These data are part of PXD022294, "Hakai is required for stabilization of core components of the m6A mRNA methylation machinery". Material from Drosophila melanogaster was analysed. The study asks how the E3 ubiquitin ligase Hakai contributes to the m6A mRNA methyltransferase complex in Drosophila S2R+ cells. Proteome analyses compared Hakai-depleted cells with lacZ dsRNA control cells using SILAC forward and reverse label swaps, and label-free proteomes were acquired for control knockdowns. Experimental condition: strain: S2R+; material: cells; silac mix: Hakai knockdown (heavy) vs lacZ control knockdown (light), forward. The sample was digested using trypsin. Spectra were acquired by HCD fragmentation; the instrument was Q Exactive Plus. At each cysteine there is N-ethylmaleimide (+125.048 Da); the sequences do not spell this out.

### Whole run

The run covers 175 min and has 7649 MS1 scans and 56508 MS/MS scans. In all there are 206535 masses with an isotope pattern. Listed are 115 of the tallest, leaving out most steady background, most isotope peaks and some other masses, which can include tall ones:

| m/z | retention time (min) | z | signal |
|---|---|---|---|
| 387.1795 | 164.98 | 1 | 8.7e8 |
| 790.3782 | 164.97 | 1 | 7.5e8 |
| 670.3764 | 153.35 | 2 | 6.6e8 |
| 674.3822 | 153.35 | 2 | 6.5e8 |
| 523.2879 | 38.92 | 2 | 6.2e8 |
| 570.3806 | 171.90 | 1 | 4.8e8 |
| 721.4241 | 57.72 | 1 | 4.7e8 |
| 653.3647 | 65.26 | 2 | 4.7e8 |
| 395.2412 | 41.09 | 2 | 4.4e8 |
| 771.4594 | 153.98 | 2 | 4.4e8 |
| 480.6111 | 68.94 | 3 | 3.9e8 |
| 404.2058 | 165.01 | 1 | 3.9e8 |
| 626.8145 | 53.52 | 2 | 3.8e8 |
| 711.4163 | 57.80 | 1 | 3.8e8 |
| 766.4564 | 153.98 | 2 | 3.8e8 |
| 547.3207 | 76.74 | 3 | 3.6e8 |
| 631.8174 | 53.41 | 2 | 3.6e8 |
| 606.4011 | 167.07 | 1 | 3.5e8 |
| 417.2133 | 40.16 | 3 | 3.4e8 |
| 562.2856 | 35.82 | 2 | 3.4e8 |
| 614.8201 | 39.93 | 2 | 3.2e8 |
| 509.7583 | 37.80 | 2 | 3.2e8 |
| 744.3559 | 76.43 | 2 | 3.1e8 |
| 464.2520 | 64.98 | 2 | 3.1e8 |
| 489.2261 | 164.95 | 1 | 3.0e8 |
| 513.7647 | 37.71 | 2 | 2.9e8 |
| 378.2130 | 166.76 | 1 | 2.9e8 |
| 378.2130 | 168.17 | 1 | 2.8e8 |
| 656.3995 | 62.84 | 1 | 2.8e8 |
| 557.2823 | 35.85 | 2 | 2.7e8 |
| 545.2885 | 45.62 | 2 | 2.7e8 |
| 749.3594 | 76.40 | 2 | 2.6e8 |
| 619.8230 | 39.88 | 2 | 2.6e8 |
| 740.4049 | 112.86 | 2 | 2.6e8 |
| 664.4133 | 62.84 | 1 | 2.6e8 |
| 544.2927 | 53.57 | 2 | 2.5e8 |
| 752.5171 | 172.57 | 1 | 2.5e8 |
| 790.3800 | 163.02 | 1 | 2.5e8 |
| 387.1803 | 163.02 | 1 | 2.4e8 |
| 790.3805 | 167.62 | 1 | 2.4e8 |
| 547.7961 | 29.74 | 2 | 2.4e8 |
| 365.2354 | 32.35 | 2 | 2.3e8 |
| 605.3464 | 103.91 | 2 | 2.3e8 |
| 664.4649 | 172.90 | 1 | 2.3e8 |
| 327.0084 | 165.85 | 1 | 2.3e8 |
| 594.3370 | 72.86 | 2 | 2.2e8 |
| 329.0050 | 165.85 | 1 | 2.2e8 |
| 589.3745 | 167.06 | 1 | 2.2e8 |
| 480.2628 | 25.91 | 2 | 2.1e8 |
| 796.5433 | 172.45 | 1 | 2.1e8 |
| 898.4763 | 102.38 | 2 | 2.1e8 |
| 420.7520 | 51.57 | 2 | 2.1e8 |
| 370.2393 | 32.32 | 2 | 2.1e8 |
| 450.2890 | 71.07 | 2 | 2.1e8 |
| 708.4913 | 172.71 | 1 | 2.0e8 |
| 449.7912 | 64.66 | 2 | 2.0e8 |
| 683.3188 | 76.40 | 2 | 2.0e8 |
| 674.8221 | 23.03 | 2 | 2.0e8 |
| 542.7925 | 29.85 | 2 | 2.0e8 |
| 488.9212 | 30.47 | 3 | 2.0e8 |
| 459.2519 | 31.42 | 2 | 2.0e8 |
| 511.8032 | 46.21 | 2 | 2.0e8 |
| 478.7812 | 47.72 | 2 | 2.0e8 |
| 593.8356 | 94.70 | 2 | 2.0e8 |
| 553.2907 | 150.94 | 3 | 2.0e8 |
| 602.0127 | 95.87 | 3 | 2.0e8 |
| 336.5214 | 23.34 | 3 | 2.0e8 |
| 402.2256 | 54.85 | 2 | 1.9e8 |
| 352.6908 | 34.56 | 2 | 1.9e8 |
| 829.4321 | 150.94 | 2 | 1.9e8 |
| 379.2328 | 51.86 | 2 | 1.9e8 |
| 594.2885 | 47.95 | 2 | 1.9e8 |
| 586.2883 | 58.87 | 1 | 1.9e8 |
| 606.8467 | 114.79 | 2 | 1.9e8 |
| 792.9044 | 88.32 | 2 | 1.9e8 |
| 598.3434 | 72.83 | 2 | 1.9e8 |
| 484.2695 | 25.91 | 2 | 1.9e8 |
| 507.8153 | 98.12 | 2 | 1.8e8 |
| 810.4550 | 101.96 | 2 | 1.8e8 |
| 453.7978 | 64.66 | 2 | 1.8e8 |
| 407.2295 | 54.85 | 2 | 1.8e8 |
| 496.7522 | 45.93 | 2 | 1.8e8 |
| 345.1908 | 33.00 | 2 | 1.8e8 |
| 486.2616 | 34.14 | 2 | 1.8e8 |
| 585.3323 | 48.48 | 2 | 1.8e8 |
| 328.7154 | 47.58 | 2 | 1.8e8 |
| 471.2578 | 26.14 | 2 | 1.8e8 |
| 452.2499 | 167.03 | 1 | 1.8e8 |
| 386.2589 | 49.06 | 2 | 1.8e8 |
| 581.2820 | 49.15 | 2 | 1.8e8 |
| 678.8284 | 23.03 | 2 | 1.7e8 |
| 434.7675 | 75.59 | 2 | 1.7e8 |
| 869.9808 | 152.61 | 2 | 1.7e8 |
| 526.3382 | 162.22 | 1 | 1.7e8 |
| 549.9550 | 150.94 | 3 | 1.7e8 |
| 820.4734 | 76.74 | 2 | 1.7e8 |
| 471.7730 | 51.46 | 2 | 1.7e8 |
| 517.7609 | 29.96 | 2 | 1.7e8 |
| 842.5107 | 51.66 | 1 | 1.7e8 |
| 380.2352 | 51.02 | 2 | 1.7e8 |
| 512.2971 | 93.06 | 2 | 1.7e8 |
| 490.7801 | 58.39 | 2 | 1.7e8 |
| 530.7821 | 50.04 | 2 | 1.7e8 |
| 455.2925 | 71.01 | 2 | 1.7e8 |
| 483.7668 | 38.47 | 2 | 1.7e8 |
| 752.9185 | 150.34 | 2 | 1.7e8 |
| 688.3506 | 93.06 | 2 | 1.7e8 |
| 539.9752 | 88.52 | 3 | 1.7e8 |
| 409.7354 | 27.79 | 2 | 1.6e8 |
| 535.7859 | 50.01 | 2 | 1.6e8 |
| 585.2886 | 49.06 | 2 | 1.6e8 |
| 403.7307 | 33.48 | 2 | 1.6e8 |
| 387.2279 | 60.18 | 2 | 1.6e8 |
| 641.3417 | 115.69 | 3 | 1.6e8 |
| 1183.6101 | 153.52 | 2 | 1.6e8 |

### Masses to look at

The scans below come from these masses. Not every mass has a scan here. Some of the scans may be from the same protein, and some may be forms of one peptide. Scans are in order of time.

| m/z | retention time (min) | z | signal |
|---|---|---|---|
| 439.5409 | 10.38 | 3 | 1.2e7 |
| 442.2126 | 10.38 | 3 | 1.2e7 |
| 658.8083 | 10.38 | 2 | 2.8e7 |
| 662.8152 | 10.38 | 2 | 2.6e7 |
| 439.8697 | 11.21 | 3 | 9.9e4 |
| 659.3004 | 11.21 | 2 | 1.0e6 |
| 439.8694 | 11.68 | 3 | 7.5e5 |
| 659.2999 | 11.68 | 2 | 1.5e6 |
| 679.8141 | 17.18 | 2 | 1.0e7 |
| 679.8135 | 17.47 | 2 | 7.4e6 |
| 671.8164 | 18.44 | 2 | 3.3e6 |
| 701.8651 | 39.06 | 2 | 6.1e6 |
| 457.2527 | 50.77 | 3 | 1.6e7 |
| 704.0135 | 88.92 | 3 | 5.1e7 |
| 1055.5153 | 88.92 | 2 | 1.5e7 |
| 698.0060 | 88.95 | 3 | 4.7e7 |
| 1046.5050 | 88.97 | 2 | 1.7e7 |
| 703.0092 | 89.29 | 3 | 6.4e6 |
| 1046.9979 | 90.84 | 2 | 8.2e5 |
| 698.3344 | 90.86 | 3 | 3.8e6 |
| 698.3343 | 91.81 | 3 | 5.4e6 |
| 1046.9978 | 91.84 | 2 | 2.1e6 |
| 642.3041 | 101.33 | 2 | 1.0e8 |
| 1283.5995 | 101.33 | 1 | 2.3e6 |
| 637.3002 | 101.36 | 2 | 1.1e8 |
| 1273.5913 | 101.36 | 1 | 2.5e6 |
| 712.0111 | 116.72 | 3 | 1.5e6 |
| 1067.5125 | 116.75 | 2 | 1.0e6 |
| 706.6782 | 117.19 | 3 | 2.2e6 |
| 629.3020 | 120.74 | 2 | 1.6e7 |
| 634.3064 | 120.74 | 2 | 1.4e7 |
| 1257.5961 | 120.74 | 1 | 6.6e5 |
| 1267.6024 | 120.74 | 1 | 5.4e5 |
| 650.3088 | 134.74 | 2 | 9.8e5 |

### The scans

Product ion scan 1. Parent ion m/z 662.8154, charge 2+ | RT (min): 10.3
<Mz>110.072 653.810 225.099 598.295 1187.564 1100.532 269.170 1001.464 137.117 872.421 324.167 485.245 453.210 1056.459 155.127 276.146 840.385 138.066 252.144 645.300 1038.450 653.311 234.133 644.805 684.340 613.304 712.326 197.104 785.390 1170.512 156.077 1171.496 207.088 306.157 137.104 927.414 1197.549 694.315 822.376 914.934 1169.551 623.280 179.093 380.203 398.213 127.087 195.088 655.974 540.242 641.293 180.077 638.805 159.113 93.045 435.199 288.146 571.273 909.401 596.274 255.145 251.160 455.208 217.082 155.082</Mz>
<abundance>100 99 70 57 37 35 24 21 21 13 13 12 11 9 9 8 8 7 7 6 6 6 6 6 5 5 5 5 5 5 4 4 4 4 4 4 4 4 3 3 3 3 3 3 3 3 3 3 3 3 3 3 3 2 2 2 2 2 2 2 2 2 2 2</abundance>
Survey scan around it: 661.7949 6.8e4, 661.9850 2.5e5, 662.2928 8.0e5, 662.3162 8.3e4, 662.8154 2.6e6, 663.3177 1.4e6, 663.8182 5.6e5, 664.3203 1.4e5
Ions assigned:
immonium H	110.072
y1-H2O	137.117
y1	155.127
a2	197.104
b2-H2O	207.088
internal-ES	217.082
b2	225.099
y2-H2O	251.160
y2-NH3	252.144
y2	269.170
b3-H2O	306.157
b3	324.167
y3-H2O	380.203
y3	398.213
b4-H2O	435.199
b4	453.210
b9-H2O++	455.208
y4	485.245
b5	540.242
y5-NH3	596.274
y5	613.304
b6-H2O	623.280
b6	641.293
precursor-H2O++	653.810
y6	684.340
b7-H2O	694.315
b7	712.326
y7	785.390
b8-H2O	822.376
b8	840.385
y8	872.421
b9-H2O	909.401
b9	927.414
y9	1001.464
b10-H2O	1038.450
b10	1056.459
y10	1100.532
y11-H2O	1169.551
b11	1170.512
y11	1187.564
Suggested sequence: HSVESTAQSENK(+8) - 99%
Protein: V-type proton ATPase catalytic subunit A isoform 2 (Vha68-2, Q27331)

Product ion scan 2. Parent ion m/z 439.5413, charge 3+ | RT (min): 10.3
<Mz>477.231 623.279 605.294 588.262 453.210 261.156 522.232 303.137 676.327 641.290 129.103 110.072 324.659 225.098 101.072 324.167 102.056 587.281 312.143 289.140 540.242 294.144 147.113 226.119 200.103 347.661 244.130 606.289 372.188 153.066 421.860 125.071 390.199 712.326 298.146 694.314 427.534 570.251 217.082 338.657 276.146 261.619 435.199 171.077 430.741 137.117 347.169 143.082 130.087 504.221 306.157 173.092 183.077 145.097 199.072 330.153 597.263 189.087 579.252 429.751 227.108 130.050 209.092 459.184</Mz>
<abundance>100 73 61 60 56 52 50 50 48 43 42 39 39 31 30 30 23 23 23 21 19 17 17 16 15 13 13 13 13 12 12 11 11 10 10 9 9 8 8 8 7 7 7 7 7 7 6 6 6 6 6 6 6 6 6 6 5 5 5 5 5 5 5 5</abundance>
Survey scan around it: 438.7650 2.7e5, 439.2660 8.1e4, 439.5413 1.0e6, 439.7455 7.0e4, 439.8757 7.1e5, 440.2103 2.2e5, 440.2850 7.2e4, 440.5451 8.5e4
Relative to scan 1, this peptide measures about 8.01 Da lighter. Shared peaks include that scan's b2, b3, b4, b5, b6 and b7. Shifted by that mass: scan 1's y1 to 147.113, y2 to 261.156, y3 to 390.199, y4 to 477.231, y5 to 605.294.
Ions assigned:
immonium Q	101.072
immonium E	102.056
immonium H	110.072
y1-H2O	129.103
y1-NH3	130.087
internal-TA-CO	145.097
y1	147.113
internal-ST-H2O	171.077
internal-TA	173.092
internal-ST	189.087
internal-ES-H2O	199.072
internal-AQ	200.103
internal-ES	217.082
b2	225.098
b4++	227.108
y2-NH3	244.130
y2	261.156
b5-H2O++	261.619
y5-H2O++	294.144
b3-H2O	306.157
b6-H2O++	312.143
b3	324.167
y6-NH3++	330.153
b7-H2O++	347.661
y3-H2O	372.188
y3	390.199
b4-H2O	435.199
b4	453.210
internal-QSEN	459.184
y4	477.231
b5-H2O	522.232
b5	540.242
y5-H2O	587.281
y5-NH3	588.262
y5	605.294
b6-H2O	623.279
b6	641.290
y6	676.327
b7-H2O	694.314
b7	712.326
Suggested sequence: HSVESTAQSENK - 99%
Protein: V-type proton ATPase catalytic subunit A isoform 2 (Vha68-2, Q27331)

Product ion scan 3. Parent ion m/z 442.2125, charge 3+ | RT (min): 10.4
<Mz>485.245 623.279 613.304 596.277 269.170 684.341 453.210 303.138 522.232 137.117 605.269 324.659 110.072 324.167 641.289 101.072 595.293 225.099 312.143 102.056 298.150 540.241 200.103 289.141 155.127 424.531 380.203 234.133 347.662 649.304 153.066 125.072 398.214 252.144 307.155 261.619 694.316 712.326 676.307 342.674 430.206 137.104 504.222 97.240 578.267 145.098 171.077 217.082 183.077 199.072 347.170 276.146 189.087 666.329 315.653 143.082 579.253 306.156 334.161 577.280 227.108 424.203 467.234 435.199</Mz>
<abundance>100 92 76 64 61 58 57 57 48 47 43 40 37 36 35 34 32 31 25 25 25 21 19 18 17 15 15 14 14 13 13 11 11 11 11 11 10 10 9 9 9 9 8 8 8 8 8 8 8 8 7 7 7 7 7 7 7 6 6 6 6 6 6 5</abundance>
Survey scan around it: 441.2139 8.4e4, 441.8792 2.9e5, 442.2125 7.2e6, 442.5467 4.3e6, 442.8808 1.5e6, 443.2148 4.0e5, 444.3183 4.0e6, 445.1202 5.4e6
Same neutral mass as scan 1, at another charge and at about the same time. The peaks in common include scan 1's b6, b7, y1, y2, y3, y4, y5 and y6.
Ions assigned:
immonium Q	101.072
immonium E	102.056
immonium H	110.072
y1-H2O	137.117
y1	155.127
internal-ST-H2O	171.077
internal-ST	189.087
internal-ES-H2O	199.072
internal-AQ	200.103
internal-ES	217.082
b2	225.099
b4++	227.108
y2-NH3	252.144
b5-H2O++	261.619
y2	269.170
y5-H2O++	298.150
b3-H2O	306.156
y5++	307.155
b6-H2O++	312.143
b3	324.167
y6-NH3++	334.161
y6++	342.674
b7-H2O++	347.662
y3-H2O	380.203
y3	398.214
b4-H2O	435.199
b4	453.210
y4-H2O	467.234
y4	485.245
b5-H2O	522.232
b5	540.241
y5-H2O	595.293
y5-NH3	596.277
y5	613.304
b6-H2O	623.279
b6	641.289
y6-H2O	666.329
y6	684.341
b7-H2O	694.316
b7	712.326
Suggested sequence: HSVESTAQSENK(+8) - 99%
Protein: V-type proton ATPase catalytic subunit A isoform 2 (Vha68-2, Q27331)

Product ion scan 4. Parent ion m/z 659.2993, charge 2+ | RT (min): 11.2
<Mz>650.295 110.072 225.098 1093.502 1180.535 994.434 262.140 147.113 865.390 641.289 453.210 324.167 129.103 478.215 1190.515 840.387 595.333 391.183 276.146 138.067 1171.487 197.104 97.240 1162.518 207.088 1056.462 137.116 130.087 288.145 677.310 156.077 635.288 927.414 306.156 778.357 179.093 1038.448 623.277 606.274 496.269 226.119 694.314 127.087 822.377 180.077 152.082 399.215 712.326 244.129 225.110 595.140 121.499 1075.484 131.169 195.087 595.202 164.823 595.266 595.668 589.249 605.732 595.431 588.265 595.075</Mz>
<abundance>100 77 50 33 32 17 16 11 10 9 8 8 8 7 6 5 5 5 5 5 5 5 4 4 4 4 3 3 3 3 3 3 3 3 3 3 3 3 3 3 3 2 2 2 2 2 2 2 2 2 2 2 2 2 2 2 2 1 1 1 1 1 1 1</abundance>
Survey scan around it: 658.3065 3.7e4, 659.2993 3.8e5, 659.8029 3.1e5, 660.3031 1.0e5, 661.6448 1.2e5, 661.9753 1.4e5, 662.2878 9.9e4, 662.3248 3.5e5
Compared with scan 2, the neutral mass is about 0.98 Da heavier. The peaks in common include that scan's b2, b3, b4, b6, b7 and y1. Shifted by that mass: that scan's y2 to 262.140, y3 to 391.183, y4 to 478.215, y5 to 606.274, y6 to 677.310.
Ions assigned:
immonium H	110.072
y1-H2O	129.103
y1-NH3	130.087
y1	147.113
a2	197.104
b2-H2O	207.088
b2	225.098
y2-H2O	244.129
y2	262.140
b3-H2O	306.156
b3	324.167
y3	391.183
b4	453.210
y4	478.215
y5-H2O	588.265
y5-NH3	589.249
y5	606.274
b6-H2O	623.277
b6	641.289
precursor-H2O++	650.295
y6	677.310
b7-H2O	694.314
b7	712.326
y7	778.357
b8-H2O	822.377
b8	840.387
y8	865.390
b9	927.414
y9	994.434
b10-H2O	1038.448
b10	1056.462
y10-H2O	1075.484
y10	1093.502
y11-H2O	1162.518
b11	1171.487
y11	1180.535
Suggested sequence: HSVESTAQSEN(deam)K - 99%
Protein: V-type proton ATPase catalytic subunit A isoform 2 (Vha68-2, Q27331)

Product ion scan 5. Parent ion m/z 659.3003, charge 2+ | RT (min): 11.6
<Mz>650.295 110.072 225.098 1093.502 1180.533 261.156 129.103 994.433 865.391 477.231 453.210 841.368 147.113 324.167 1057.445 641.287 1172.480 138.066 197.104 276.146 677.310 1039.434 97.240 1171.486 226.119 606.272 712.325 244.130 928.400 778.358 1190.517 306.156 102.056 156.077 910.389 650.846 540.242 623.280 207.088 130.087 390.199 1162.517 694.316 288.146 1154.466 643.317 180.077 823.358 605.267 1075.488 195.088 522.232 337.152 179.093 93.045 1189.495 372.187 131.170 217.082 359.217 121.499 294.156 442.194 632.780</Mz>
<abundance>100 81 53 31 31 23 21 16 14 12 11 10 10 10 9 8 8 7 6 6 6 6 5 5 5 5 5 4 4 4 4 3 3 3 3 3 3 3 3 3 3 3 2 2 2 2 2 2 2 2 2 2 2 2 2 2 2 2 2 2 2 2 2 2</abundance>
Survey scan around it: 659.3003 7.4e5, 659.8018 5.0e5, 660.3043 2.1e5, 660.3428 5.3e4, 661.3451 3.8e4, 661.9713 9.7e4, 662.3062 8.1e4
Same precursor as scan 4 and at about the same time. A modification may sit on another residue here, which would move the fragments between the two sites. Shared peaks include that scan's y1, y5, y6, y7, y8, y9, y10 and y11.
Ions assigned:
immonium E	102.056
immonium H	110.072
y1-H2O	129.103
y1-NH3	130.087
y1	147.113
a2	197.104
b2-H2O	207.088
internal-ES	217.082
b2	225.098
y2-NH3	244.130
y2	261.156
b3-H2O	306.156
b3	324.167
y3-H2O	372.187
y3	390.199
b4	453.210
y4	477.231
b5-H2O	522.232
b5	540.242
y5	606.272
b6-H2O	623.280
b6	641.287
precursor-H2O++	650.295
y6	677.310
b7-H2O	694.316
b7	712.325
y7	778.358
b8-H2O	823.358
b8	841.368
y8	865.391
b9-H2O	910.389
b9	928.400
y9	994.433
b10-H2O	1039.434
b10	1057.445
y10-H2O	1075.488
y10	1093.502
b11-NH3	1154.466
y11-H2O	1162.517
b11	1171.486
y11	1180.533
Suggested sequence: HSVESTAQ(deam)SENK - 99%
Protein: V-type proton ATPase catalytic subunit A isoform 2 (Vha68-2, Q27331)

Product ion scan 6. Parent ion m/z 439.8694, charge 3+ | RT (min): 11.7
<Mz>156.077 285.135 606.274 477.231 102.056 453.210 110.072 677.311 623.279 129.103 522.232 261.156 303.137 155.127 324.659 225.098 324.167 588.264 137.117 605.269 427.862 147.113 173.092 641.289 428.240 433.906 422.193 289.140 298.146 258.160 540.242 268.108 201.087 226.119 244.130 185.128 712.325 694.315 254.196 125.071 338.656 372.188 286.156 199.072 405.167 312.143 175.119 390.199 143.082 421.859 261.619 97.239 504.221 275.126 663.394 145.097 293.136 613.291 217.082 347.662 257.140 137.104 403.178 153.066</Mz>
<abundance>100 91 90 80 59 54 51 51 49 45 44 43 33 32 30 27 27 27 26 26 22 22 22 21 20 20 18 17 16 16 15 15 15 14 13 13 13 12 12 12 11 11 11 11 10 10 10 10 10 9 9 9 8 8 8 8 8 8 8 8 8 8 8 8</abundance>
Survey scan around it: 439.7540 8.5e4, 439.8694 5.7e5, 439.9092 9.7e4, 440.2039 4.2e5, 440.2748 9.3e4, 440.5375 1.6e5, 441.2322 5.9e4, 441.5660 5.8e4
Same neutral mass as scan 5, in a different charge state and at about the same time. The peaks in common include that scan's b6, b7, y1, y2, y3, y4, y5 and y6.
Ions assigned:
immonium E	102.056
immonium H	110.072
y1-H2O	129.103
internal-TA-CO	145.097
y1	147.113
internal-TA	173.092
internal-ES-H2O	199.072
internal-AQ(deam)	201.087
internal-ES	217.082
b2	225.098
y2-NH3	244.130
y2	261.156
b5-H2O++	261.619
b6-H2O++	312.143
b3	324.167
b7-H2O++	347.662
y3-H2O	372.188
y3	390.199
b4	453.210
y4	477.231
b5-H2O	522.232
b5	540.242
y5-H2O	588.264
y5	606.274
a6	613.291
b6-H2O	623.279
b6	641.289
y6	677.311
b7-H2O	694.315
b7	712.325
Suggested sequence: HSVESTAQ(deam)SENK - 99%
Protein: V-type proton ATPase catalytic subunit A isoform 2 (Vha68-2, Q27331)

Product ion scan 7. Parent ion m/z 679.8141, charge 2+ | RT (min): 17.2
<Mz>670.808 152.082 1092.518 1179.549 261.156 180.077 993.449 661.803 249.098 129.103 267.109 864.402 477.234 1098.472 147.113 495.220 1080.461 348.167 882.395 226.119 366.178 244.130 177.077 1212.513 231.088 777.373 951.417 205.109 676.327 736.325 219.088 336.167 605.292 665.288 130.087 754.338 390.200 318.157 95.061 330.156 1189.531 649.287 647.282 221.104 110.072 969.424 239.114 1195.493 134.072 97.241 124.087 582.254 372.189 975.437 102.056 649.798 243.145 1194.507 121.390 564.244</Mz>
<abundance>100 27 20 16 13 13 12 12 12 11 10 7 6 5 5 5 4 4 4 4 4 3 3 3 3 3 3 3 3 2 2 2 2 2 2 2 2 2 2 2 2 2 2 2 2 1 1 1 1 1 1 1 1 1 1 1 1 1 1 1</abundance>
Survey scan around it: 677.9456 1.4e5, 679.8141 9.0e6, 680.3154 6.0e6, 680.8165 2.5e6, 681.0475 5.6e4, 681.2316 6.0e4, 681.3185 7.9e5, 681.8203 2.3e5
Against scan 2, this peptide measures about 42.01 Da heavier. The peaks in common include that scan's y1, y2, y3, y4, y5 and y6. Moved by the same mass: scan 2's b2 to 267.109, b3 to 366.178, b4 to 495.220, b5 to 582.254, b7 to 754.338.
Ions assigned:
immonium E	102.056
immonium H	110.072
y1-H2O	129.103
y1-NH3	130.087
y1	147.113
a1	152.082
b1	180.077
a2	239.114
y2-H2O	243.145
y2-NH3	244.130
b2-H2O	249.098
y2	261.156
b2	267.109
y6-NH3++	330.156
b3-H2O	348.167
b3	366.178
y3-H2O	372.189
y3	390.200
y4	477.234
b4	495.220
b5-H2O	564.244
b5	582.254
y5	605.292
b6-H2O	665.288
precursor-H2O++	670.808
y6	676.327
b7-H2O	736.325
b7	754.338
y7	777.373
y8	864.402
b8	882.395
b9-H2O	951.417
b9	969.424
y9-H2O	975.437
y9	993.449
b10-H2O	1080.461
y10	1092.518
b10	1098.472
y11	1179.549
b11-H2O	1194.507
b11-NH3	1195.493
b11	1212.513
Suggested sequence: (ac)-HSVESTAQSENK - 85%
Protein: V-type proton ATPase catalytic subunit A isoform 2 (Vha68-2, Q27331)

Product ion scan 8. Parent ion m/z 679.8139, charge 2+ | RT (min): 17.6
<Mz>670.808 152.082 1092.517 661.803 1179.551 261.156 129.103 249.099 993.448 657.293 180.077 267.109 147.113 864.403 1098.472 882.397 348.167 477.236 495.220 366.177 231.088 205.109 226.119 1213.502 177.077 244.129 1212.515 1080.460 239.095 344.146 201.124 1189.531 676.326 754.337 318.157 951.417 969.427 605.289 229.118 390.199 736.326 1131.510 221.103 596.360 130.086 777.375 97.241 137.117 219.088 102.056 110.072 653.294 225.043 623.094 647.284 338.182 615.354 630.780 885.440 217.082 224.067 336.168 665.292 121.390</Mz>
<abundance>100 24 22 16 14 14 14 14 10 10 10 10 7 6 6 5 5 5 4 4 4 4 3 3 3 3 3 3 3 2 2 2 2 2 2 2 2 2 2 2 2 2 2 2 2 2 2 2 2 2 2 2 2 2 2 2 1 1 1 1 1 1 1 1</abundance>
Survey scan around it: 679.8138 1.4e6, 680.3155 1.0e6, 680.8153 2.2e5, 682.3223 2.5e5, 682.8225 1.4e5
Same precursor as scan 7 and at about the same time. Recurring here: that scan's y4, y5, y6, y7, y8, y9, y10 and y11.
Ions assigned:
immonium E	102.056
immonium H	110.072
y1-H2O	129.103
y1-NH3	130.086
y1	147.113
a1	152.082
b1	180.077
internal-VE-CO	201.124
internal-ES	217.082
internal-VE	229.118
y2-NH3	244.129
b2-H2O	249.099
y2	261.156
b2	267.109
a3	338.182
b3-H2O	348.167
b3	366.177
y3	390.199
y4	477.236
b4	495.220
y5	605.289
b6-H2O	665.292
precursor-H2O++	670.808
y6	676.326
b7-H2O	736.326
b7	754.337
y7	777.375
y8	864.403
b8	882.397
b9-H2O	951.417
b9	969.427
y9	993.448
b10-H2O	1080.460
y10	1092.517
b10	1098.472
y11	1179.551
b11	1212.515
Suggested sequence: (ac)-HSVESTAQSENK - 85%
Protein: V-type proton ATPase catalytic subunit A isoform 2 (Vha68-2, Q27331)

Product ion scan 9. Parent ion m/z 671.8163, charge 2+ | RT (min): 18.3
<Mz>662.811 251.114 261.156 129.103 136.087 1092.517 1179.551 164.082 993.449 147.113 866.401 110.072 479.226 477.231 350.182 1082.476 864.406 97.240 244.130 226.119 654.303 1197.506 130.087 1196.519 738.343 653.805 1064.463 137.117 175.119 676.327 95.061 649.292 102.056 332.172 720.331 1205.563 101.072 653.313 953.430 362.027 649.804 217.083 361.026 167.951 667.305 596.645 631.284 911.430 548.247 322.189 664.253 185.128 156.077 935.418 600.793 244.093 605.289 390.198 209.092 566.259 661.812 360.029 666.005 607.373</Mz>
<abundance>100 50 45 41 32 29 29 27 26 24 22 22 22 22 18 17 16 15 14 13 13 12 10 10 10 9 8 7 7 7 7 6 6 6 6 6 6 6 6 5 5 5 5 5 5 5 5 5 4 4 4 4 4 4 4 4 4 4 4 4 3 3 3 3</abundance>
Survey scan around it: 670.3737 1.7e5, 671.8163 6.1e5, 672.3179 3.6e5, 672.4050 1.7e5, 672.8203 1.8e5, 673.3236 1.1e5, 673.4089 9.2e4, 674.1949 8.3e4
Compared with scan 2, this peptide measures about 26.02 Da heavier. Recurring here: that scan's y1, y2, y3, y4, y5 and y6. Shifted by that mass: scan 2's b2 to 251.114, b3 to 350.182, b4 to 479.226, b5 to 566.259, b6 to 667.305.
Ions assigned:
immonium Q	101.072
immonium E	102.056
immonium H	110.072
y1-H2O	129.103
y1-NH3	130.087
a1	136.087
y1	147.113
b1	164.082
internal-ES	217.083
internal-EN	244.093
y2-NH3	244.130
b2	251.114
y2	261.156
a3	322.189
b3-H2O	332.172
b3	350.182
y3	390.198
y4	477.231
b4	479.226
b5-H2O	548.247
b5	566.259
y5	605.289
b6-H2O	649.292
precursor-H2O++	662.811
b6	667.305
y6	676.327
b7-H2O	720.331
b7	738.343
y8	864.406
b8	866.401
b9-H2O	935.418
b9	953.430
y9	993.449
b10-H2O	1064.463
b10	1082.476
y10	1092.517
y11	1179.551
b11	1196.519
Suggested sequence: (+26)-HSVESTAQSENK - 80%
Protein: V-type proton ATPase catalytic subunit A isoform 2 (Vha68-2, Q27331), if the peptide is right

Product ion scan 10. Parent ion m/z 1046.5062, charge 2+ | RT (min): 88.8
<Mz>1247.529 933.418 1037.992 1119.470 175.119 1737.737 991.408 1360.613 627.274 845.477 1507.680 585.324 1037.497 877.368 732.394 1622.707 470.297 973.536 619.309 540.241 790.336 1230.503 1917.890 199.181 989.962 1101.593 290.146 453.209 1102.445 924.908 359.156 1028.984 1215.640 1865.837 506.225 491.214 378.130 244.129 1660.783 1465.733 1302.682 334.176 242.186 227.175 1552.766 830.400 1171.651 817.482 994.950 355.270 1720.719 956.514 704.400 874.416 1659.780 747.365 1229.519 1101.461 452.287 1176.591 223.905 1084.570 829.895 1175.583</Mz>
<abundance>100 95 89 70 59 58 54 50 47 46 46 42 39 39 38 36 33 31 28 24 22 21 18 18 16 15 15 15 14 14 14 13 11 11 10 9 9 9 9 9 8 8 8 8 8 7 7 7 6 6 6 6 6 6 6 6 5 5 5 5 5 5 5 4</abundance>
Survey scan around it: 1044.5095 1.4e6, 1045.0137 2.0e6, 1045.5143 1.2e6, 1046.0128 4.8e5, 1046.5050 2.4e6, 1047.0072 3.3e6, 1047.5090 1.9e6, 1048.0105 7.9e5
Ions assigned:
y1	175.119
a2	199.181
b2	227.175
internal-LK	242.186
internal-KD	244.129
y2	290.146
b3	355.270
internal-KDD	359.156
internal-DDF	378.130
b4-H2O	452.287
y3	453.209
b4	470.297
internal-DDFL	491.214
internal-KDDF	506.225
y4	540.241
b5	585.324
y5	627.274
a6	704.400
b6	732.394
y6	790.336
a7	817.482
b7	845.477
y7	877.368
y15-NH3++	924.908
y15++	933.418
b8-NH3	956.514
b8	973.536
y16++	989.962
y8	991.408
precursor-H2O++	1037.497
precursor-NH3++	1037.992
b9-NH3	1084.570
y9-H2O	1101.461
b9	1101.593
y9-NH3	1102.445
y9	1119.470
b10	1215.640
y10-H2O	1229.519
y10-NH3	1230.503
y10	1247.529
y11	1360.613
b12	1465.733
y12	1507.680
b13	1552.766
y13	1622.707
y14-NH3	1720.719
y14	1737.737
y15	1865.837
b16	1917.890
Suggested sequence: LLKDDFLQQNSYSSYDR - 99%
Protein: V-type proton ATPase catalytic subunit A isoform 2 (Vha68-2, Q27331)

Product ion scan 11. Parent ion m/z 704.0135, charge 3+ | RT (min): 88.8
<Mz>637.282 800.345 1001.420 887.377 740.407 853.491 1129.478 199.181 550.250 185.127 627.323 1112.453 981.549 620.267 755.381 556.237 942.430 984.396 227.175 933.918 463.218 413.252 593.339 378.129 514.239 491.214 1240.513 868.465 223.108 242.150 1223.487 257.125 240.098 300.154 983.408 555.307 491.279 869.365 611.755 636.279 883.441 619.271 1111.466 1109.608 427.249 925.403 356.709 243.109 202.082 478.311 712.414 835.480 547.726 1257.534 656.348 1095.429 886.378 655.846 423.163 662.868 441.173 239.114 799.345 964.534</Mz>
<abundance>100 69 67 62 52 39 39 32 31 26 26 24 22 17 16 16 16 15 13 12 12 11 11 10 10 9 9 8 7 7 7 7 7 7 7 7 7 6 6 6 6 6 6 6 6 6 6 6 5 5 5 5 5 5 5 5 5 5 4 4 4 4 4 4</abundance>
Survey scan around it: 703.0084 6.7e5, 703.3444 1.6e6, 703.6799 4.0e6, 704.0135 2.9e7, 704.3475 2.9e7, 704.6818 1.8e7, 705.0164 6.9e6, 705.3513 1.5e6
Ions assigned:
y1	185.127
a2	199.181
internal-NS	202.082
y3-H2O++	223.108
b2	227.175
internal-LQ	242.150
internal-QN	243.109
internal-QQ	257.125
y2	300.154
internal-DDF	378.129
b7++	427.249
y3	463.218
b4	478.311
internal-DDFL	491.214
b8++	491.279
internal-K(+8)DDF	514.239
y4	550.250
b9++	555.307
y9-H2O++	556.237
b5	593.339
y5-H2O	619.271
y10-H2O++	620.267
y5	637.282
b11++	655.846
b11++ iso1	656.348
a6	712.414
b6	740.407
y6	800.345
b7-H2O	835.480
b7	853.491
y7-H2O	869.365
y7	887.377
y15-NH3++	933.918
y15++	942.430
b8	981.549
y8-H2O	983.408
y8-NH3	984.396
y8	1001.420
b9	1109.608
y9-H2O	1111.466
y9-NH3	1112.453
y9	1129.478
y10-NH3	1240.513
y10	1257.534
Suggested sequence: LLK(+8)DDFLQQNSYSSYDR(+10) - 99%
Protein: V-type proton ATPase catalytic subunit A isoform 2 (Vha68-2, Q27331)

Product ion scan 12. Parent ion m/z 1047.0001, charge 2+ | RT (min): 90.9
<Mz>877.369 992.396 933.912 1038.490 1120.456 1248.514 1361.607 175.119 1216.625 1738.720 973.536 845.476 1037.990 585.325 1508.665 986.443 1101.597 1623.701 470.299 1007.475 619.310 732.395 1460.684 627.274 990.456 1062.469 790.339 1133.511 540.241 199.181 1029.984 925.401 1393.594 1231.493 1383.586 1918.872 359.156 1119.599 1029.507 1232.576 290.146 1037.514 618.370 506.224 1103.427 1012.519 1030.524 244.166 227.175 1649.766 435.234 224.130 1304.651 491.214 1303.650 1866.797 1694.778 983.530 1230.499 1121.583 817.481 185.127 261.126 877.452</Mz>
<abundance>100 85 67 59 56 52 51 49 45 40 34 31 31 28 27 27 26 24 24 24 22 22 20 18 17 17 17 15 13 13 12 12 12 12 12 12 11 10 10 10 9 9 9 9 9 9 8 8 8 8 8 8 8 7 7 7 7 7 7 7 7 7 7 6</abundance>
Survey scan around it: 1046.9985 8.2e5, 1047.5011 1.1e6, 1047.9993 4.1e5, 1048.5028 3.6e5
Against scan 10, the neutral mass is about 0.99 Da heavier. The peaks in common include that scan's b8, b9, y1, y2, y4, y5, y6 and y7. Moved by the same mass: scan 10's b10 to 1216.625, b16 to 1918.872, y8 to 992.396, y9 to 1120.456, y10 to 1248.514.
Ions assigned:
y1	175.119
a2	199.181
b2	227.175
y2	290.146
internal-KDD	359.156
b4	470.299
internal-DDFL	491.214
internal-KDDF	506.224
y4	540.241
b5	585.325
y5	627.274
b6	732.395
y6	790.339
a7	817.481
b7	845.476
y7	877.369
y15-NH3++	925.401
y15++	933.912
b8	973.536
y16++	990.456
y8	992.396
precursor-H2O++	1037.990
precursor-NH3++	1038.490
b9	1101.597
y9-NH3	1103.427
y9	1120.456
b10	1216.625
y10-H2O	1230.499
y10-NH3	1231.493
y10	1248.514
b11	1303.650
b11 iso1	1304.651
y11	1361.607
y12	1508.665
y13	1623.701
y14	1738.720
b16	1918.872
Suggested sequence: LLKDDFLQQN(deam)SYSSYDR - 99%
Protein: V-type proton ATPase catalytic subunit A isoform 2 (Vha68-2, Q27331)

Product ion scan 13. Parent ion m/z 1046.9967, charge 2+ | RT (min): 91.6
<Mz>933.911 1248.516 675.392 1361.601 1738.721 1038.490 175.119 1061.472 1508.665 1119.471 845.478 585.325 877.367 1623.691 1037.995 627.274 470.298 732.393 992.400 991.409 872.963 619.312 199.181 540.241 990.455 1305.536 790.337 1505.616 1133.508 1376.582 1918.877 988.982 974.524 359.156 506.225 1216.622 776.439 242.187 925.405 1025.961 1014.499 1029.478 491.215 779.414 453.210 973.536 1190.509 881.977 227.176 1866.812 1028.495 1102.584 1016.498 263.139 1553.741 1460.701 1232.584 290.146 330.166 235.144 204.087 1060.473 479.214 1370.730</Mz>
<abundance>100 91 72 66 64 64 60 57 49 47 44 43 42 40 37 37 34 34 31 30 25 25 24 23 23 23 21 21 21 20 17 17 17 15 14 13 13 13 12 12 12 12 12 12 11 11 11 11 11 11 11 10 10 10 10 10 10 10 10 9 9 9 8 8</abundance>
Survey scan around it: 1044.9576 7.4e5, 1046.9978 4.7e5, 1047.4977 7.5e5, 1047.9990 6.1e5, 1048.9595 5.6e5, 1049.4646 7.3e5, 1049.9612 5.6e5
The same precursor as scan 12. A modification may sit on another residue here, which would move the fragments between the two sites. The peaks in common include that scan's y7, y10, y11, y12, y13, y14, y15++ and y16++.
Ions assigned:
y1	175.119
a2	199.181
b2	227.176
internal-LK	242.187
y2	290.146
internal-KDD	359.156
y3	453.210
b4	470.298
internal-DDFL	491.215
internal-KDDF	506.225
y4	540.241
b5	585.325
y5	627.274
b6	732.393
y6	790.337
b7	845.478
y7	877.367
y15-NH3++	925.405
y15++	933.911
b8	974.524
y16++	990.455
y8	991.409
precursor-H2O++	1037.995
precursor-NH3++	1038.490
b9	1102.584
y9	1119.471
b10	1216.622
y10	1248.516
y11	1361.601
y12	1508.665
b13	1553.741
y13	1623.691
y14	1738.721
y15	1866.812
b16	1918.877
Suggested sequence: LLKDDFLQ(deam)QNSYSSYDR - 98%
Protein: V-type proton ATPase catalytic subunit A isoform 2 (Vha68-2, Q27331)

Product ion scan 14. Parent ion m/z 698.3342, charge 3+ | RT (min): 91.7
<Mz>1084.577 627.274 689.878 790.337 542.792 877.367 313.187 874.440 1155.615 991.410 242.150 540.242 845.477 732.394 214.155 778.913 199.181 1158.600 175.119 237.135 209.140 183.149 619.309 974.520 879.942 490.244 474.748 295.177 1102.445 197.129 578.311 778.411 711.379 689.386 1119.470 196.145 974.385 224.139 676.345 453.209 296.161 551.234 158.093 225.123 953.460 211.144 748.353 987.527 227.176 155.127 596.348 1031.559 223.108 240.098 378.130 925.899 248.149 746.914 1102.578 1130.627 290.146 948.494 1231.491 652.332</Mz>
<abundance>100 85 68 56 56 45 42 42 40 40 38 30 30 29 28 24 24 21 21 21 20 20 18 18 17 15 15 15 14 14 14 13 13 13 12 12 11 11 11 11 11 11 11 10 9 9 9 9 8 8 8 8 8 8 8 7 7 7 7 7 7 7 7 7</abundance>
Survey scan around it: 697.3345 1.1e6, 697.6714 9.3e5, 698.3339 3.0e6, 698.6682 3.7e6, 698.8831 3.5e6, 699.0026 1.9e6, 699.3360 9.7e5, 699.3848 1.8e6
The same neutral mass as scan 13, at another charge and at about the same time. The peaks in common include that scan's y2, y3, y4, y5, y6, y7, y8 and y9.
Ions assigned:
y1-NH3	158.093
y1	175.119
a2	199.181
b2	227.176
y2	290.146
internal-DDF	378.130
y3	453.209
y4	540.242
b9-H2O++	542.792
y9-H2O++	551.234
y5	627.274
b11++	652.332
b6	732.394
y6	790.337
b7	845.477
y7	877.367
y8-NH3	974.385
b8	974.520
y8	991.410
b9-H2O	1084.577
y9-NH3	1102.445
b9	1102.578
y9	1119.470
y10-NH3	1231.491
Suggested sequence: LLKDDFLQ(deam)QNSYSSYDR - 99%
Protein: V-type proton ATPase catalytic subunit A isoform 2 (Vha68-2, Q27331)

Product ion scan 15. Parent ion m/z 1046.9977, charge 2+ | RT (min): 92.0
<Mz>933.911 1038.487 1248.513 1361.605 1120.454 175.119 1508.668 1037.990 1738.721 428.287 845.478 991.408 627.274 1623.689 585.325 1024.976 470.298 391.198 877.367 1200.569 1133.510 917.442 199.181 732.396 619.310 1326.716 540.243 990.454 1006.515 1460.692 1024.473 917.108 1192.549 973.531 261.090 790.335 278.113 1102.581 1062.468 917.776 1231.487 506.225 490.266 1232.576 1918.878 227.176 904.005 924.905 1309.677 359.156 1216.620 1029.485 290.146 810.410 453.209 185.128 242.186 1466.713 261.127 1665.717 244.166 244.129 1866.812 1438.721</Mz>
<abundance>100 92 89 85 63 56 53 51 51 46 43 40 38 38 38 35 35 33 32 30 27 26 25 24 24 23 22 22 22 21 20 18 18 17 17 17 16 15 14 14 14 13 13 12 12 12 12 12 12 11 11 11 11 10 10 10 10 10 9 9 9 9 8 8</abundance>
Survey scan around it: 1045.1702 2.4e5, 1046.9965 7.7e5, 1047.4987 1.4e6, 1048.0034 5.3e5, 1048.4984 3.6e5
Same neutral mass as scan 14, in a different charge state and at about the same time. A modification may sit on another residue here, which would move the fragments between the two sites. Recurring here: that scan's y1, y2, y3, y4, y5, y6, y7 and y8.
Ions assigned:
y1	175.119
a2	199.181
b2	227.176
internal-LK	242.186
internal-KD	244.129
y2	290.146
internal-KDD	359.156
y3	453.209
b4	470.298
internal-KDDF	506.225
y4	540.243
b5	585.325
y5	627.274
b6	732.396
y6	790.335
b7	845.478
y7	877.367
y15-H2O++	924.905
y15++	933.911
b8	973.531
y16++	990.454
y8	991.408
precursor-H2O++	1037.990
precursor-NH3++	1038.487
b9	1102.581
y9	1120.454
b10	1216.620
y10-NH3	1231.487
y10	1248.513
y11	1361.605
a12	1438.721
b12	1466.713
y12	1508.668
y13	1623.689
y14	1738.721
y15	1866.812
b16	1918.878
Suggested sequence: LLKDDFLQQ(deam)NSYSSYDR - 99%
Protein: V-type proton ATPase catalytic subunit A isoform 2 (Vha68-2, Q27331)

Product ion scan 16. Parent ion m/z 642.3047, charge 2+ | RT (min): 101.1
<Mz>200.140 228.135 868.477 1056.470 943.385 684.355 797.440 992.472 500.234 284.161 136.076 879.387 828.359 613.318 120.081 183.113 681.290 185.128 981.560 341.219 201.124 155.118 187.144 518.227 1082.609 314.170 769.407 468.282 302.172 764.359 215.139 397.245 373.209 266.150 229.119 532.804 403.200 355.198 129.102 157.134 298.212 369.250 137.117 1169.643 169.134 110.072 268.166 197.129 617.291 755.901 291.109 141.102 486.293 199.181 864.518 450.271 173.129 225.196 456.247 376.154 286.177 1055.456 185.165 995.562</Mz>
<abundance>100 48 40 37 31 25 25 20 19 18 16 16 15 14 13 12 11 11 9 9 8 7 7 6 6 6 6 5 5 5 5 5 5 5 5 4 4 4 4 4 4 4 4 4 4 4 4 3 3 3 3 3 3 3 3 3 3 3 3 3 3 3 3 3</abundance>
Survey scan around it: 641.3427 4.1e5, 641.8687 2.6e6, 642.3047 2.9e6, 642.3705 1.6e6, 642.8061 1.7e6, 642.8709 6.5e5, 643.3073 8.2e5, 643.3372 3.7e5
Ions assigned:
immonium F	120.081
immonium Y	136.076
y1	185.128
a2	200.140
internal-ID-CO	201.124
b2	228.135
internal-ID	229.119
b3	341.219
y3	403.200
b4	456.247
y4	518.227
y5-CH4SO	617.291
y5	681.290
y6-CH4SO	764.359
y6	828.359
y7-CH4SO	879.387
y7	943.385
y8-CH4SO	992.472
y8	1056.470
Suggested sequence: NIIDFYDM(ox)AR(+10) - 99%
Protein: V-type proton ATPase catalytic subunit A isoform 2 (Vha68-2, Q27331)

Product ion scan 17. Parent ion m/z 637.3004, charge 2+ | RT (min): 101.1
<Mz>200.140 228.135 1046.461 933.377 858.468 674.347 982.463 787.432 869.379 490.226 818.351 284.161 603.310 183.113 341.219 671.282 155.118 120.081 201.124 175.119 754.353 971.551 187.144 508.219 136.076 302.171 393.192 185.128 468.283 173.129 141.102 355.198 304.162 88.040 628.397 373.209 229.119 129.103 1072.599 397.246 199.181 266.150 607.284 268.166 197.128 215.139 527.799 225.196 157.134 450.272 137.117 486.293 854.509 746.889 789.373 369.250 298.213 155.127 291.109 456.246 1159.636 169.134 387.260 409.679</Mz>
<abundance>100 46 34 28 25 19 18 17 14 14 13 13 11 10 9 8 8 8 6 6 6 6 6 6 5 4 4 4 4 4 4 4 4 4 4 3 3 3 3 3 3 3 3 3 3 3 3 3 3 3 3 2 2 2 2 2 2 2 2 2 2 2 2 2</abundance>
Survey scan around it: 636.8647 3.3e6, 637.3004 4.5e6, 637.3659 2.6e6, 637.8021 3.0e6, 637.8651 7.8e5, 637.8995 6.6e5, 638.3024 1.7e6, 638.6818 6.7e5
Against scan 16, the neutral mass is about 10.01 Da lighter. Shared peaks include that scan's b2, b3 and b4. Moved by the same mass: scan 16's y1 to 175.119, y3 to 393.192, y4 to 508.219, y5 to 671.282, y6 to 818.351.
Ions assigned:
immonium D	88.040
immonium F	120.081
immonium Y	136.076
y1	175.119
a2	200.140
b2	228.135
internal-ID	229.119
b3	341.219
y3	393.192
y6++	409.679
b4	456.246
y4	508.219
b5	603.310
y5-CH4SO	607.284
y5	671.282
y6-CH4SO	754.353
y6	818.351
y7-CH4SO	869.379
y7	933.377
y8-CH4SO	982.463
y8	1046.461
Suggested sequence: NIIDFYDM(ox)AR - 99%
Protein: V-type proton ATPase catalytic subunit A isoform 2 (Vha68-2, Q27331)
Likely co-fragmented peptide: LSTIALALGEER, 2+, precursor 636.86. Ions: b2 201.124, b3 302.171, y2 304.162, b5 486.293, y4 490.226, y6 674.347, y7 787.432, y8 858.468, y9 971.551, y10 1072.599, y11 1159.636

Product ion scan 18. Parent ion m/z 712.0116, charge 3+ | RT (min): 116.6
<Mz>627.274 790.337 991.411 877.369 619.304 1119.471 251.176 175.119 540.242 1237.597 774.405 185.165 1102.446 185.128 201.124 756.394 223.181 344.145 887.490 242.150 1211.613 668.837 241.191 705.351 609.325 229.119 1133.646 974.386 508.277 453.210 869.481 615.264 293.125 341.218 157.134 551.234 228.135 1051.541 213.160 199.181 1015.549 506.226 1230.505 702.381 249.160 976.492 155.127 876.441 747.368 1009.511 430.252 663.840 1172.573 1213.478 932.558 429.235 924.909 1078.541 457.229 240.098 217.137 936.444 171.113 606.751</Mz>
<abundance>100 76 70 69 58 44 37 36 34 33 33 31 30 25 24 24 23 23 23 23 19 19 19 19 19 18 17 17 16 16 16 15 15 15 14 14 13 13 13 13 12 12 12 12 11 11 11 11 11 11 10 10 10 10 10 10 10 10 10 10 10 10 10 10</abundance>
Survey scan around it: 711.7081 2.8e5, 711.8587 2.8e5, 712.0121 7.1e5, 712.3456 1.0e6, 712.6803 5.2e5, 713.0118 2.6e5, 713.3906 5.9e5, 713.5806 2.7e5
Against scan 10, the neutral mass is about 42.02 Da heavier. Recurring here: that scan's y1, y3, y4, y5, y6, y7, y8 and y9. Shifted by that mass: that scan's b6 to 774.405, b7 to 887.490, b8 to 1015.549.
Ions assigned:
y1	175.119
a2	241.191
internal-LQ	242.150
b2-H2O	251.176
y3	453.210
internal-KDDF	506.226
b8++	508.277
y4	540.242
y9-H2O++	551.234
b5-H2O	609.325
y10-H2O++	615.264
y5	627.274
b11-H2O++	663.840
b6-H2O	756.394
b6	774.405
y6	790.337
b7-H2O	869.481
y7	877.369
b7	887.490
y15-NH3++	924.909
y8-NH3	974.386
y8	991.411
b8	1015.549
y9-NH3	1102.446
y9	1119.471
y10-NH3	1230.505
Suggested sequence: (ac)-LLKDDFLQQNSYSSYDR - 75%
Protein: V-type proton ATPase catalytic subunit A isoform 2 (Vha68-2, Q27331), if the peptide is right

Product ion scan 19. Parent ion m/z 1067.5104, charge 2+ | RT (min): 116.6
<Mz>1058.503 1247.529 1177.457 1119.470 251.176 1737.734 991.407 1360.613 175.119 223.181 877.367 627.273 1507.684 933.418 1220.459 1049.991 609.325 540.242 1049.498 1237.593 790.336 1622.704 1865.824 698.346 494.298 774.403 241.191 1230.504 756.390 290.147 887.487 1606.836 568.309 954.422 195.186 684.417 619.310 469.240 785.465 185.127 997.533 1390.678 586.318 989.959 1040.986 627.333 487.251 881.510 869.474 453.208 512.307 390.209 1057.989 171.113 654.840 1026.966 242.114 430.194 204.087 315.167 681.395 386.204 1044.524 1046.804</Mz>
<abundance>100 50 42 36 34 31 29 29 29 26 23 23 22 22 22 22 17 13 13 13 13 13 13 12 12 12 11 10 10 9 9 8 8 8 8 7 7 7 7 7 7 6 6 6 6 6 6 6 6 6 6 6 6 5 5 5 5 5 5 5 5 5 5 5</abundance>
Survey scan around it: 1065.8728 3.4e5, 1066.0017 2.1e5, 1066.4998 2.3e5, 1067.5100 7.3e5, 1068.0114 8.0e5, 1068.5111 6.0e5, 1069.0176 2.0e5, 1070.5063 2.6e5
Relative to scan 10, the neutral mass is about 42.01 Da heavier. Recurring here: scan 10's y10, y11, y12, y13, y14, y15, y15++ and y16++. Shifted by that mass: scan 10's b4 to 512.307, b5 to 627.333, b6 to 774.403, b7 to 887.487.
Ions assigned:
y1	175.119
a2	241.191
b2-H2O	251.176
y2	290.147
y3	453.208
b4-H2O	494.298
b4	512.307
y4	540.242
b5-H2O	609.325
y5	627.273
b5	627.333
b6-H2O	756.390
b6	774.403
y6	790.336
b7-H2O	869.474
y7	877.367
b7	887.487
y15++	933.418
y16++	989.959
y8	991.407
b8-H2O	997.533
precursor-H2O++	1058.503
y9	1119.470
y10-NH3	1230.504
y10	1247.529
y11	1360.613
y12	1507.684
y13	1622.704
y14	1737.734
y15	1865.824
Suggested sequence: (ac)-LLKDDFLQQNSYSSYDR - 90%
Protein: V-type proton ATPase catalytic subunit A isoform 2 (Vha68-2, Q27331)

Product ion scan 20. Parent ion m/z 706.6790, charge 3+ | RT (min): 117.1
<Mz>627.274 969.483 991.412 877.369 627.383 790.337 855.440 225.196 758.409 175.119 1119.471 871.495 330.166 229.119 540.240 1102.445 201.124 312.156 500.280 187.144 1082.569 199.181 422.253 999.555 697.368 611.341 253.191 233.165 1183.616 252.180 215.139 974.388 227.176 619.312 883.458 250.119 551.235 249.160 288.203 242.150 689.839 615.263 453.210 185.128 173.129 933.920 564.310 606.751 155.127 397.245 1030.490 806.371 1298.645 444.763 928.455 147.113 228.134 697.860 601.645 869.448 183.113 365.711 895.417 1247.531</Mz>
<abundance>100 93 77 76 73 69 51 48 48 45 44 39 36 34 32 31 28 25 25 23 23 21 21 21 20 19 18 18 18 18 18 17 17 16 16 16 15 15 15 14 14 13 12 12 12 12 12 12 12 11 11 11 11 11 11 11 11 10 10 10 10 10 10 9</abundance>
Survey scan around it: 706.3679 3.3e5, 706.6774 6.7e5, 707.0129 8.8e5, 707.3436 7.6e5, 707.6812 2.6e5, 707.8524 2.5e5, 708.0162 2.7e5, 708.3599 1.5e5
Against scan 10, this peptide measures about 26.02 Da heavier. The peaks in common include scan 10's y3, y4, y5, y6, y7, y8, y9 and y10. Shifted by that mass: that scan's b2 to 253.191, b5 to 611.341, b6 to 758.409, b7 to 871.495, b8 to 999.555.
Ions assigned:
y1	175.119
a2	225.196
internal-LQ	242.150
b2	253.191
y3	453.210
b8++	500.280
y4	540.240
y9-H2O++	551.235
b9++	564.310
b5	611.341
y10-H2O++	615.263
y5	627.274
b6	758.409
y6	790.337
b7	871.495
y7	877.369
y8-NH3	974.388
y8	991.412
b8	999.555
y9-NH3	1102.445
y9	1119.471
y10	1247.531
Suggested sequence: (+26)-LLKDDFLQQNSYSSYDR - 65%
Protein: V-type proton ATPase catalytic subunit A isoform 2 (Vha68-2, Q27331), if the peptide is right

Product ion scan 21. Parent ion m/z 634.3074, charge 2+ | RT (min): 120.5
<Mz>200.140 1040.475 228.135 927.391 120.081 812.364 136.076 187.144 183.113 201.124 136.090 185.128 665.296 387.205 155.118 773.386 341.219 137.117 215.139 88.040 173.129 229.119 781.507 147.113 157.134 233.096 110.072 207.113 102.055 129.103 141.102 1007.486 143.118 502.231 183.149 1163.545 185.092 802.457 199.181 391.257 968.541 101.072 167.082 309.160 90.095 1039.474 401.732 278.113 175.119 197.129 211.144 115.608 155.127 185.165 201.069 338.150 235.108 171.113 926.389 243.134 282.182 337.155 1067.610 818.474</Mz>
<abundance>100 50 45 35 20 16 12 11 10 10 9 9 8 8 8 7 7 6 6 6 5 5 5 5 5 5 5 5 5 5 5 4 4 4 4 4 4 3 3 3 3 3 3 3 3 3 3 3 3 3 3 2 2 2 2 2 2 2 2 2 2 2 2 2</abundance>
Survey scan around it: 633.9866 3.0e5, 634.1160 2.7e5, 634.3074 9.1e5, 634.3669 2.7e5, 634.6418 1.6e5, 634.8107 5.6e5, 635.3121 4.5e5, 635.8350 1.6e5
Relative to scan 16, this peptide measures about 15.99 Da lighter. The peaks in common include that scan's b2, b3 and y1. Moved by the same mass: scan 16's y3 to 387.205, y4 to 502.231, y5 to 665.296, y6 to 812.364, y7 to 927.391.
Ions assigned:
immonium D	88.040
immonium F	120.081
immonium Y	136.076
y1	185.128
a2	200.140
internal-ID-CO	201.124
b2	228.135
internal-ID	229.119
b3	341.219
y3	387.205
y4	502.231
y5	665.296
y6	812.364
y7	927.391
y8	1040.475
Suggested sequence: NIIDFYDMAR(+10) - 99%
Protein: V-type proton ATPase catalytic subunit A isoform 2 (Vha68-2, Q27331)

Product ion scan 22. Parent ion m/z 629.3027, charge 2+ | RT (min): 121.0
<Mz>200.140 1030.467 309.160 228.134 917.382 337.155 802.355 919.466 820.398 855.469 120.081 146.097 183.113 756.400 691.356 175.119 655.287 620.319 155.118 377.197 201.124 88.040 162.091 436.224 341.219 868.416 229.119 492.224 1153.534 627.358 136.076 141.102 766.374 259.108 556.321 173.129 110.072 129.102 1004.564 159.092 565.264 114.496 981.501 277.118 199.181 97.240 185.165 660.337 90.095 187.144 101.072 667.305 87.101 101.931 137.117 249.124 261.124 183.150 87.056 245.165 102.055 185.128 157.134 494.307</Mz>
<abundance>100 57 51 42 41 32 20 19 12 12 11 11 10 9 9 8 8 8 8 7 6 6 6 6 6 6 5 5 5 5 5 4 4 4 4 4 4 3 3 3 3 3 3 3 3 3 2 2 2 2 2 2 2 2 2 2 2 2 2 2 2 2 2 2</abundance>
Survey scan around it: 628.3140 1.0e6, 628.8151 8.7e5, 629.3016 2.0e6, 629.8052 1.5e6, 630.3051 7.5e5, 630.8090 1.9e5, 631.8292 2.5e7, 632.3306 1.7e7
Against scan 21, this peptide measures about 10.01 Da lighter. The peaks in common include that scan's b2 and b3. Moved by the same mass: that scan's y1 to 175.119, y3 to 377.197, y4 to 492.224, y5 to 655.287, y6 to 802.355.
Ions assigned:
a1	87.056
immonium D	88.040
immonium F	120.081
immonium Y	136.076
y1	175.119
a2	200.140
internal-ID-CO	201.124
b2	228.134
internal-ID	229.119
b3	341.219
y3	377.197
y4	492.224
y5	655.287
b6	766.374
y6	802.355
y7	917.382
y8	1030.467
Suggested sequence: NIIDFYDMAR - 99%
Protein: V-type proton ATPase catalytic subunit A isoform 2 (Vha68-2, Q27331)

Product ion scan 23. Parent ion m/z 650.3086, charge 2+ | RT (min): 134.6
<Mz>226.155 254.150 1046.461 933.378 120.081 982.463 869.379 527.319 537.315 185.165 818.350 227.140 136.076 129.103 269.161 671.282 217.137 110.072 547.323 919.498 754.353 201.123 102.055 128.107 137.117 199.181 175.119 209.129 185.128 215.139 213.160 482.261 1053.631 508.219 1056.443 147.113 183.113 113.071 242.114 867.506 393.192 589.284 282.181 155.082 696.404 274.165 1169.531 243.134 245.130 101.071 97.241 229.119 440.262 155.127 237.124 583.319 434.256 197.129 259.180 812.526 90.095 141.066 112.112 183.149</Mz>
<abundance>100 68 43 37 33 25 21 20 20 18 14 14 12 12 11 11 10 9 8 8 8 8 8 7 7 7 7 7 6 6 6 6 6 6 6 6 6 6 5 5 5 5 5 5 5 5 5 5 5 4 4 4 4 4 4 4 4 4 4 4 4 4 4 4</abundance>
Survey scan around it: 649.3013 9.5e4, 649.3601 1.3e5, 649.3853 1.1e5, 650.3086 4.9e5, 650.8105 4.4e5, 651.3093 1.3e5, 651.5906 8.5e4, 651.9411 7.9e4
Compared with scan 17, this peptide measures about 26.02 Da heavier. Shared peaks include scan 17's y1, y3, y4, y5, y6, y7 and y8. Moved by the same mass: scan 17's b2 to 254.150, b4 to 482.261.
Ions assigned:
a1	113.071
immonium F	120.081
immonium Y	136.076
b1	141.066
y1	175.119
internal-ID-CO	201.123
a2	226.155
internal-ID	229.119
b2-NH3	237.124
b2	254.150
y3	393.192
b4	482.261
y4	508.219
y5	671.282
y6-CH4SO	754.353
y6	818.350
y7-CH4SO	869.379
y7	933.378
y8-CH4SO	982.463
y8	1046.461
Suggested sequence: (+26)-NIIDFYDM(ox)AR - 80%
Protein: V-type proton ATPase catalytic subunit A isoform 2 (Vha68-2, Q27331), if the peptide is right

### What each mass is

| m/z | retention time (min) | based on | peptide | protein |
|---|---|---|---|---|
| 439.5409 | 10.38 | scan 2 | HSVESTAQSENK | Vha68-2 |
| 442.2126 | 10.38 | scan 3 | HSVESTAQSENK(+8) | Vha68-2 |
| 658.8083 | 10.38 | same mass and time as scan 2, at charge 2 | HSVESTAQSENK | Vha68-2 |
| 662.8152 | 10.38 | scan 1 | HSVESTAQSENK(+8) | Vha68-2 |
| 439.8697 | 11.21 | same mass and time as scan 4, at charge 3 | HSVESTAQSEN(deam)K | Vha68-2 |
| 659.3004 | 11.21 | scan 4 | HSVESTAQSEN(deam)K | Vha68-2 |
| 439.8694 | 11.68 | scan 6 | HSVESTAQ(deam)SENK | Vha68-2 |
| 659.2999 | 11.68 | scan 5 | HSVESTAQ(deam)SENK | Vha68-2 |
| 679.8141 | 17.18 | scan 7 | (ac)-HSVESTAQSENK | Vha68-2 |
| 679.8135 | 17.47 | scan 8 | (ac)-HSVESTAQSENK | Vha68-2 |
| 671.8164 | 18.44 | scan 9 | (+26)-HSVESTAQSENK (uncertain) | Vha68-2, if the peptide is right |
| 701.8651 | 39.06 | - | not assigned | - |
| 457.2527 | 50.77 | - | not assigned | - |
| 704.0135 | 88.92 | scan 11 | LLK(+8)DDFLQQNSYSSYDR(+10) | Vha68-2 |
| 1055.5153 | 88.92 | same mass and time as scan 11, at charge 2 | LLK(+8)DDFLQQNSYSSYDR(+10) | Vha68-2 |
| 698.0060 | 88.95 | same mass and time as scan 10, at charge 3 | LLKDDFLQQNSYSSYDR | Vha68-2 |
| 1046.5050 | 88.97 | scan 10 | LLKDDFLQQNSYSSYDR | Vha68-2 |
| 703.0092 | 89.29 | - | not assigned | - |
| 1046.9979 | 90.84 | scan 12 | LLKDDFLQQN(deam)SYSSYDR | Vha68-2 |
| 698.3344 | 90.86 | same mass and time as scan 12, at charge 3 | LLKDDFLQQN(deam)SYSSYDR | Vha68-2 |
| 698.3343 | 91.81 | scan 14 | LLKDDFLQ(deam)QNSYSSYDR | Vha68-2 |
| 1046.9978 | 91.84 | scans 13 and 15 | LLKDDFLQQ(deam)NSYSSYDR | Vha68-2 |
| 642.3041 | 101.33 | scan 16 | NIIDFYDM(ox)AR(+10) | Vha68-2 |
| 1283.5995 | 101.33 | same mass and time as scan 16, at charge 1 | NIIDFYDM(ox)AR(+10) | Vha68-2 |
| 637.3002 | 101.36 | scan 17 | NIIDFYDM(ox)AR | Vha68-2 |
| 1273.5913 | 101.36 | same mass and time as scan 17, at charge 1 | NIIDFYDM(ox)AR | Vha68-2 |
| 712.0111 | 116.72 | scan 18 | (ac)-LLKDDFLQQNSYSSYDR (uncertain) | Vha68-2, if the peptide is right |
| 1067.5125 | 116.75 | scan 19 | (ac)-LLKDDFLQQNSYSSYDR | Vha68-2 |
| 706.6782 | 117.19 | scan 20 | (+26)-LLKDDFLQQNSYSSYDR (uncertain) | Vha68-2, if the peptide is right |
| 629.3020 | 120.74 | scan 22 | NIIDFYDMAR | Vha68-2 |
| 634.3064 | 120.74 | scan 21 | NIIDFYDMAR(+10) | Vha68-2 |
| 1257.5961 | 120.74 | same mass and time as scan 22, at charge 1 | NIIDFYDMAR | Vha68-2 |
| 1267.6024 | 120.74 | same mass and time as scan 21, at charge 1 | NIIDFYDMAR(+10) | Vha68-2 |
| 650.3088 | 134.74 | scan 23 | (+26)-NIIDFYDM(ox)AR (uncertain) | Vha68-2, if the peptide is right |

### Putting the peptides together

- Scans 1, 2, 3, 4, 5, 6, 7, 8, 10, 11, 12, 13, 14, 15, 16, 17, 19, 21 and 22: 3 peptides of V-type proton ATPase catalytic subunit A isoform 2 (Vha68-2, Q27331). These scans cover residues 511-527 and 540-561 of its 614 residues. Scans 9, 18, 20 and 23 may belong here too.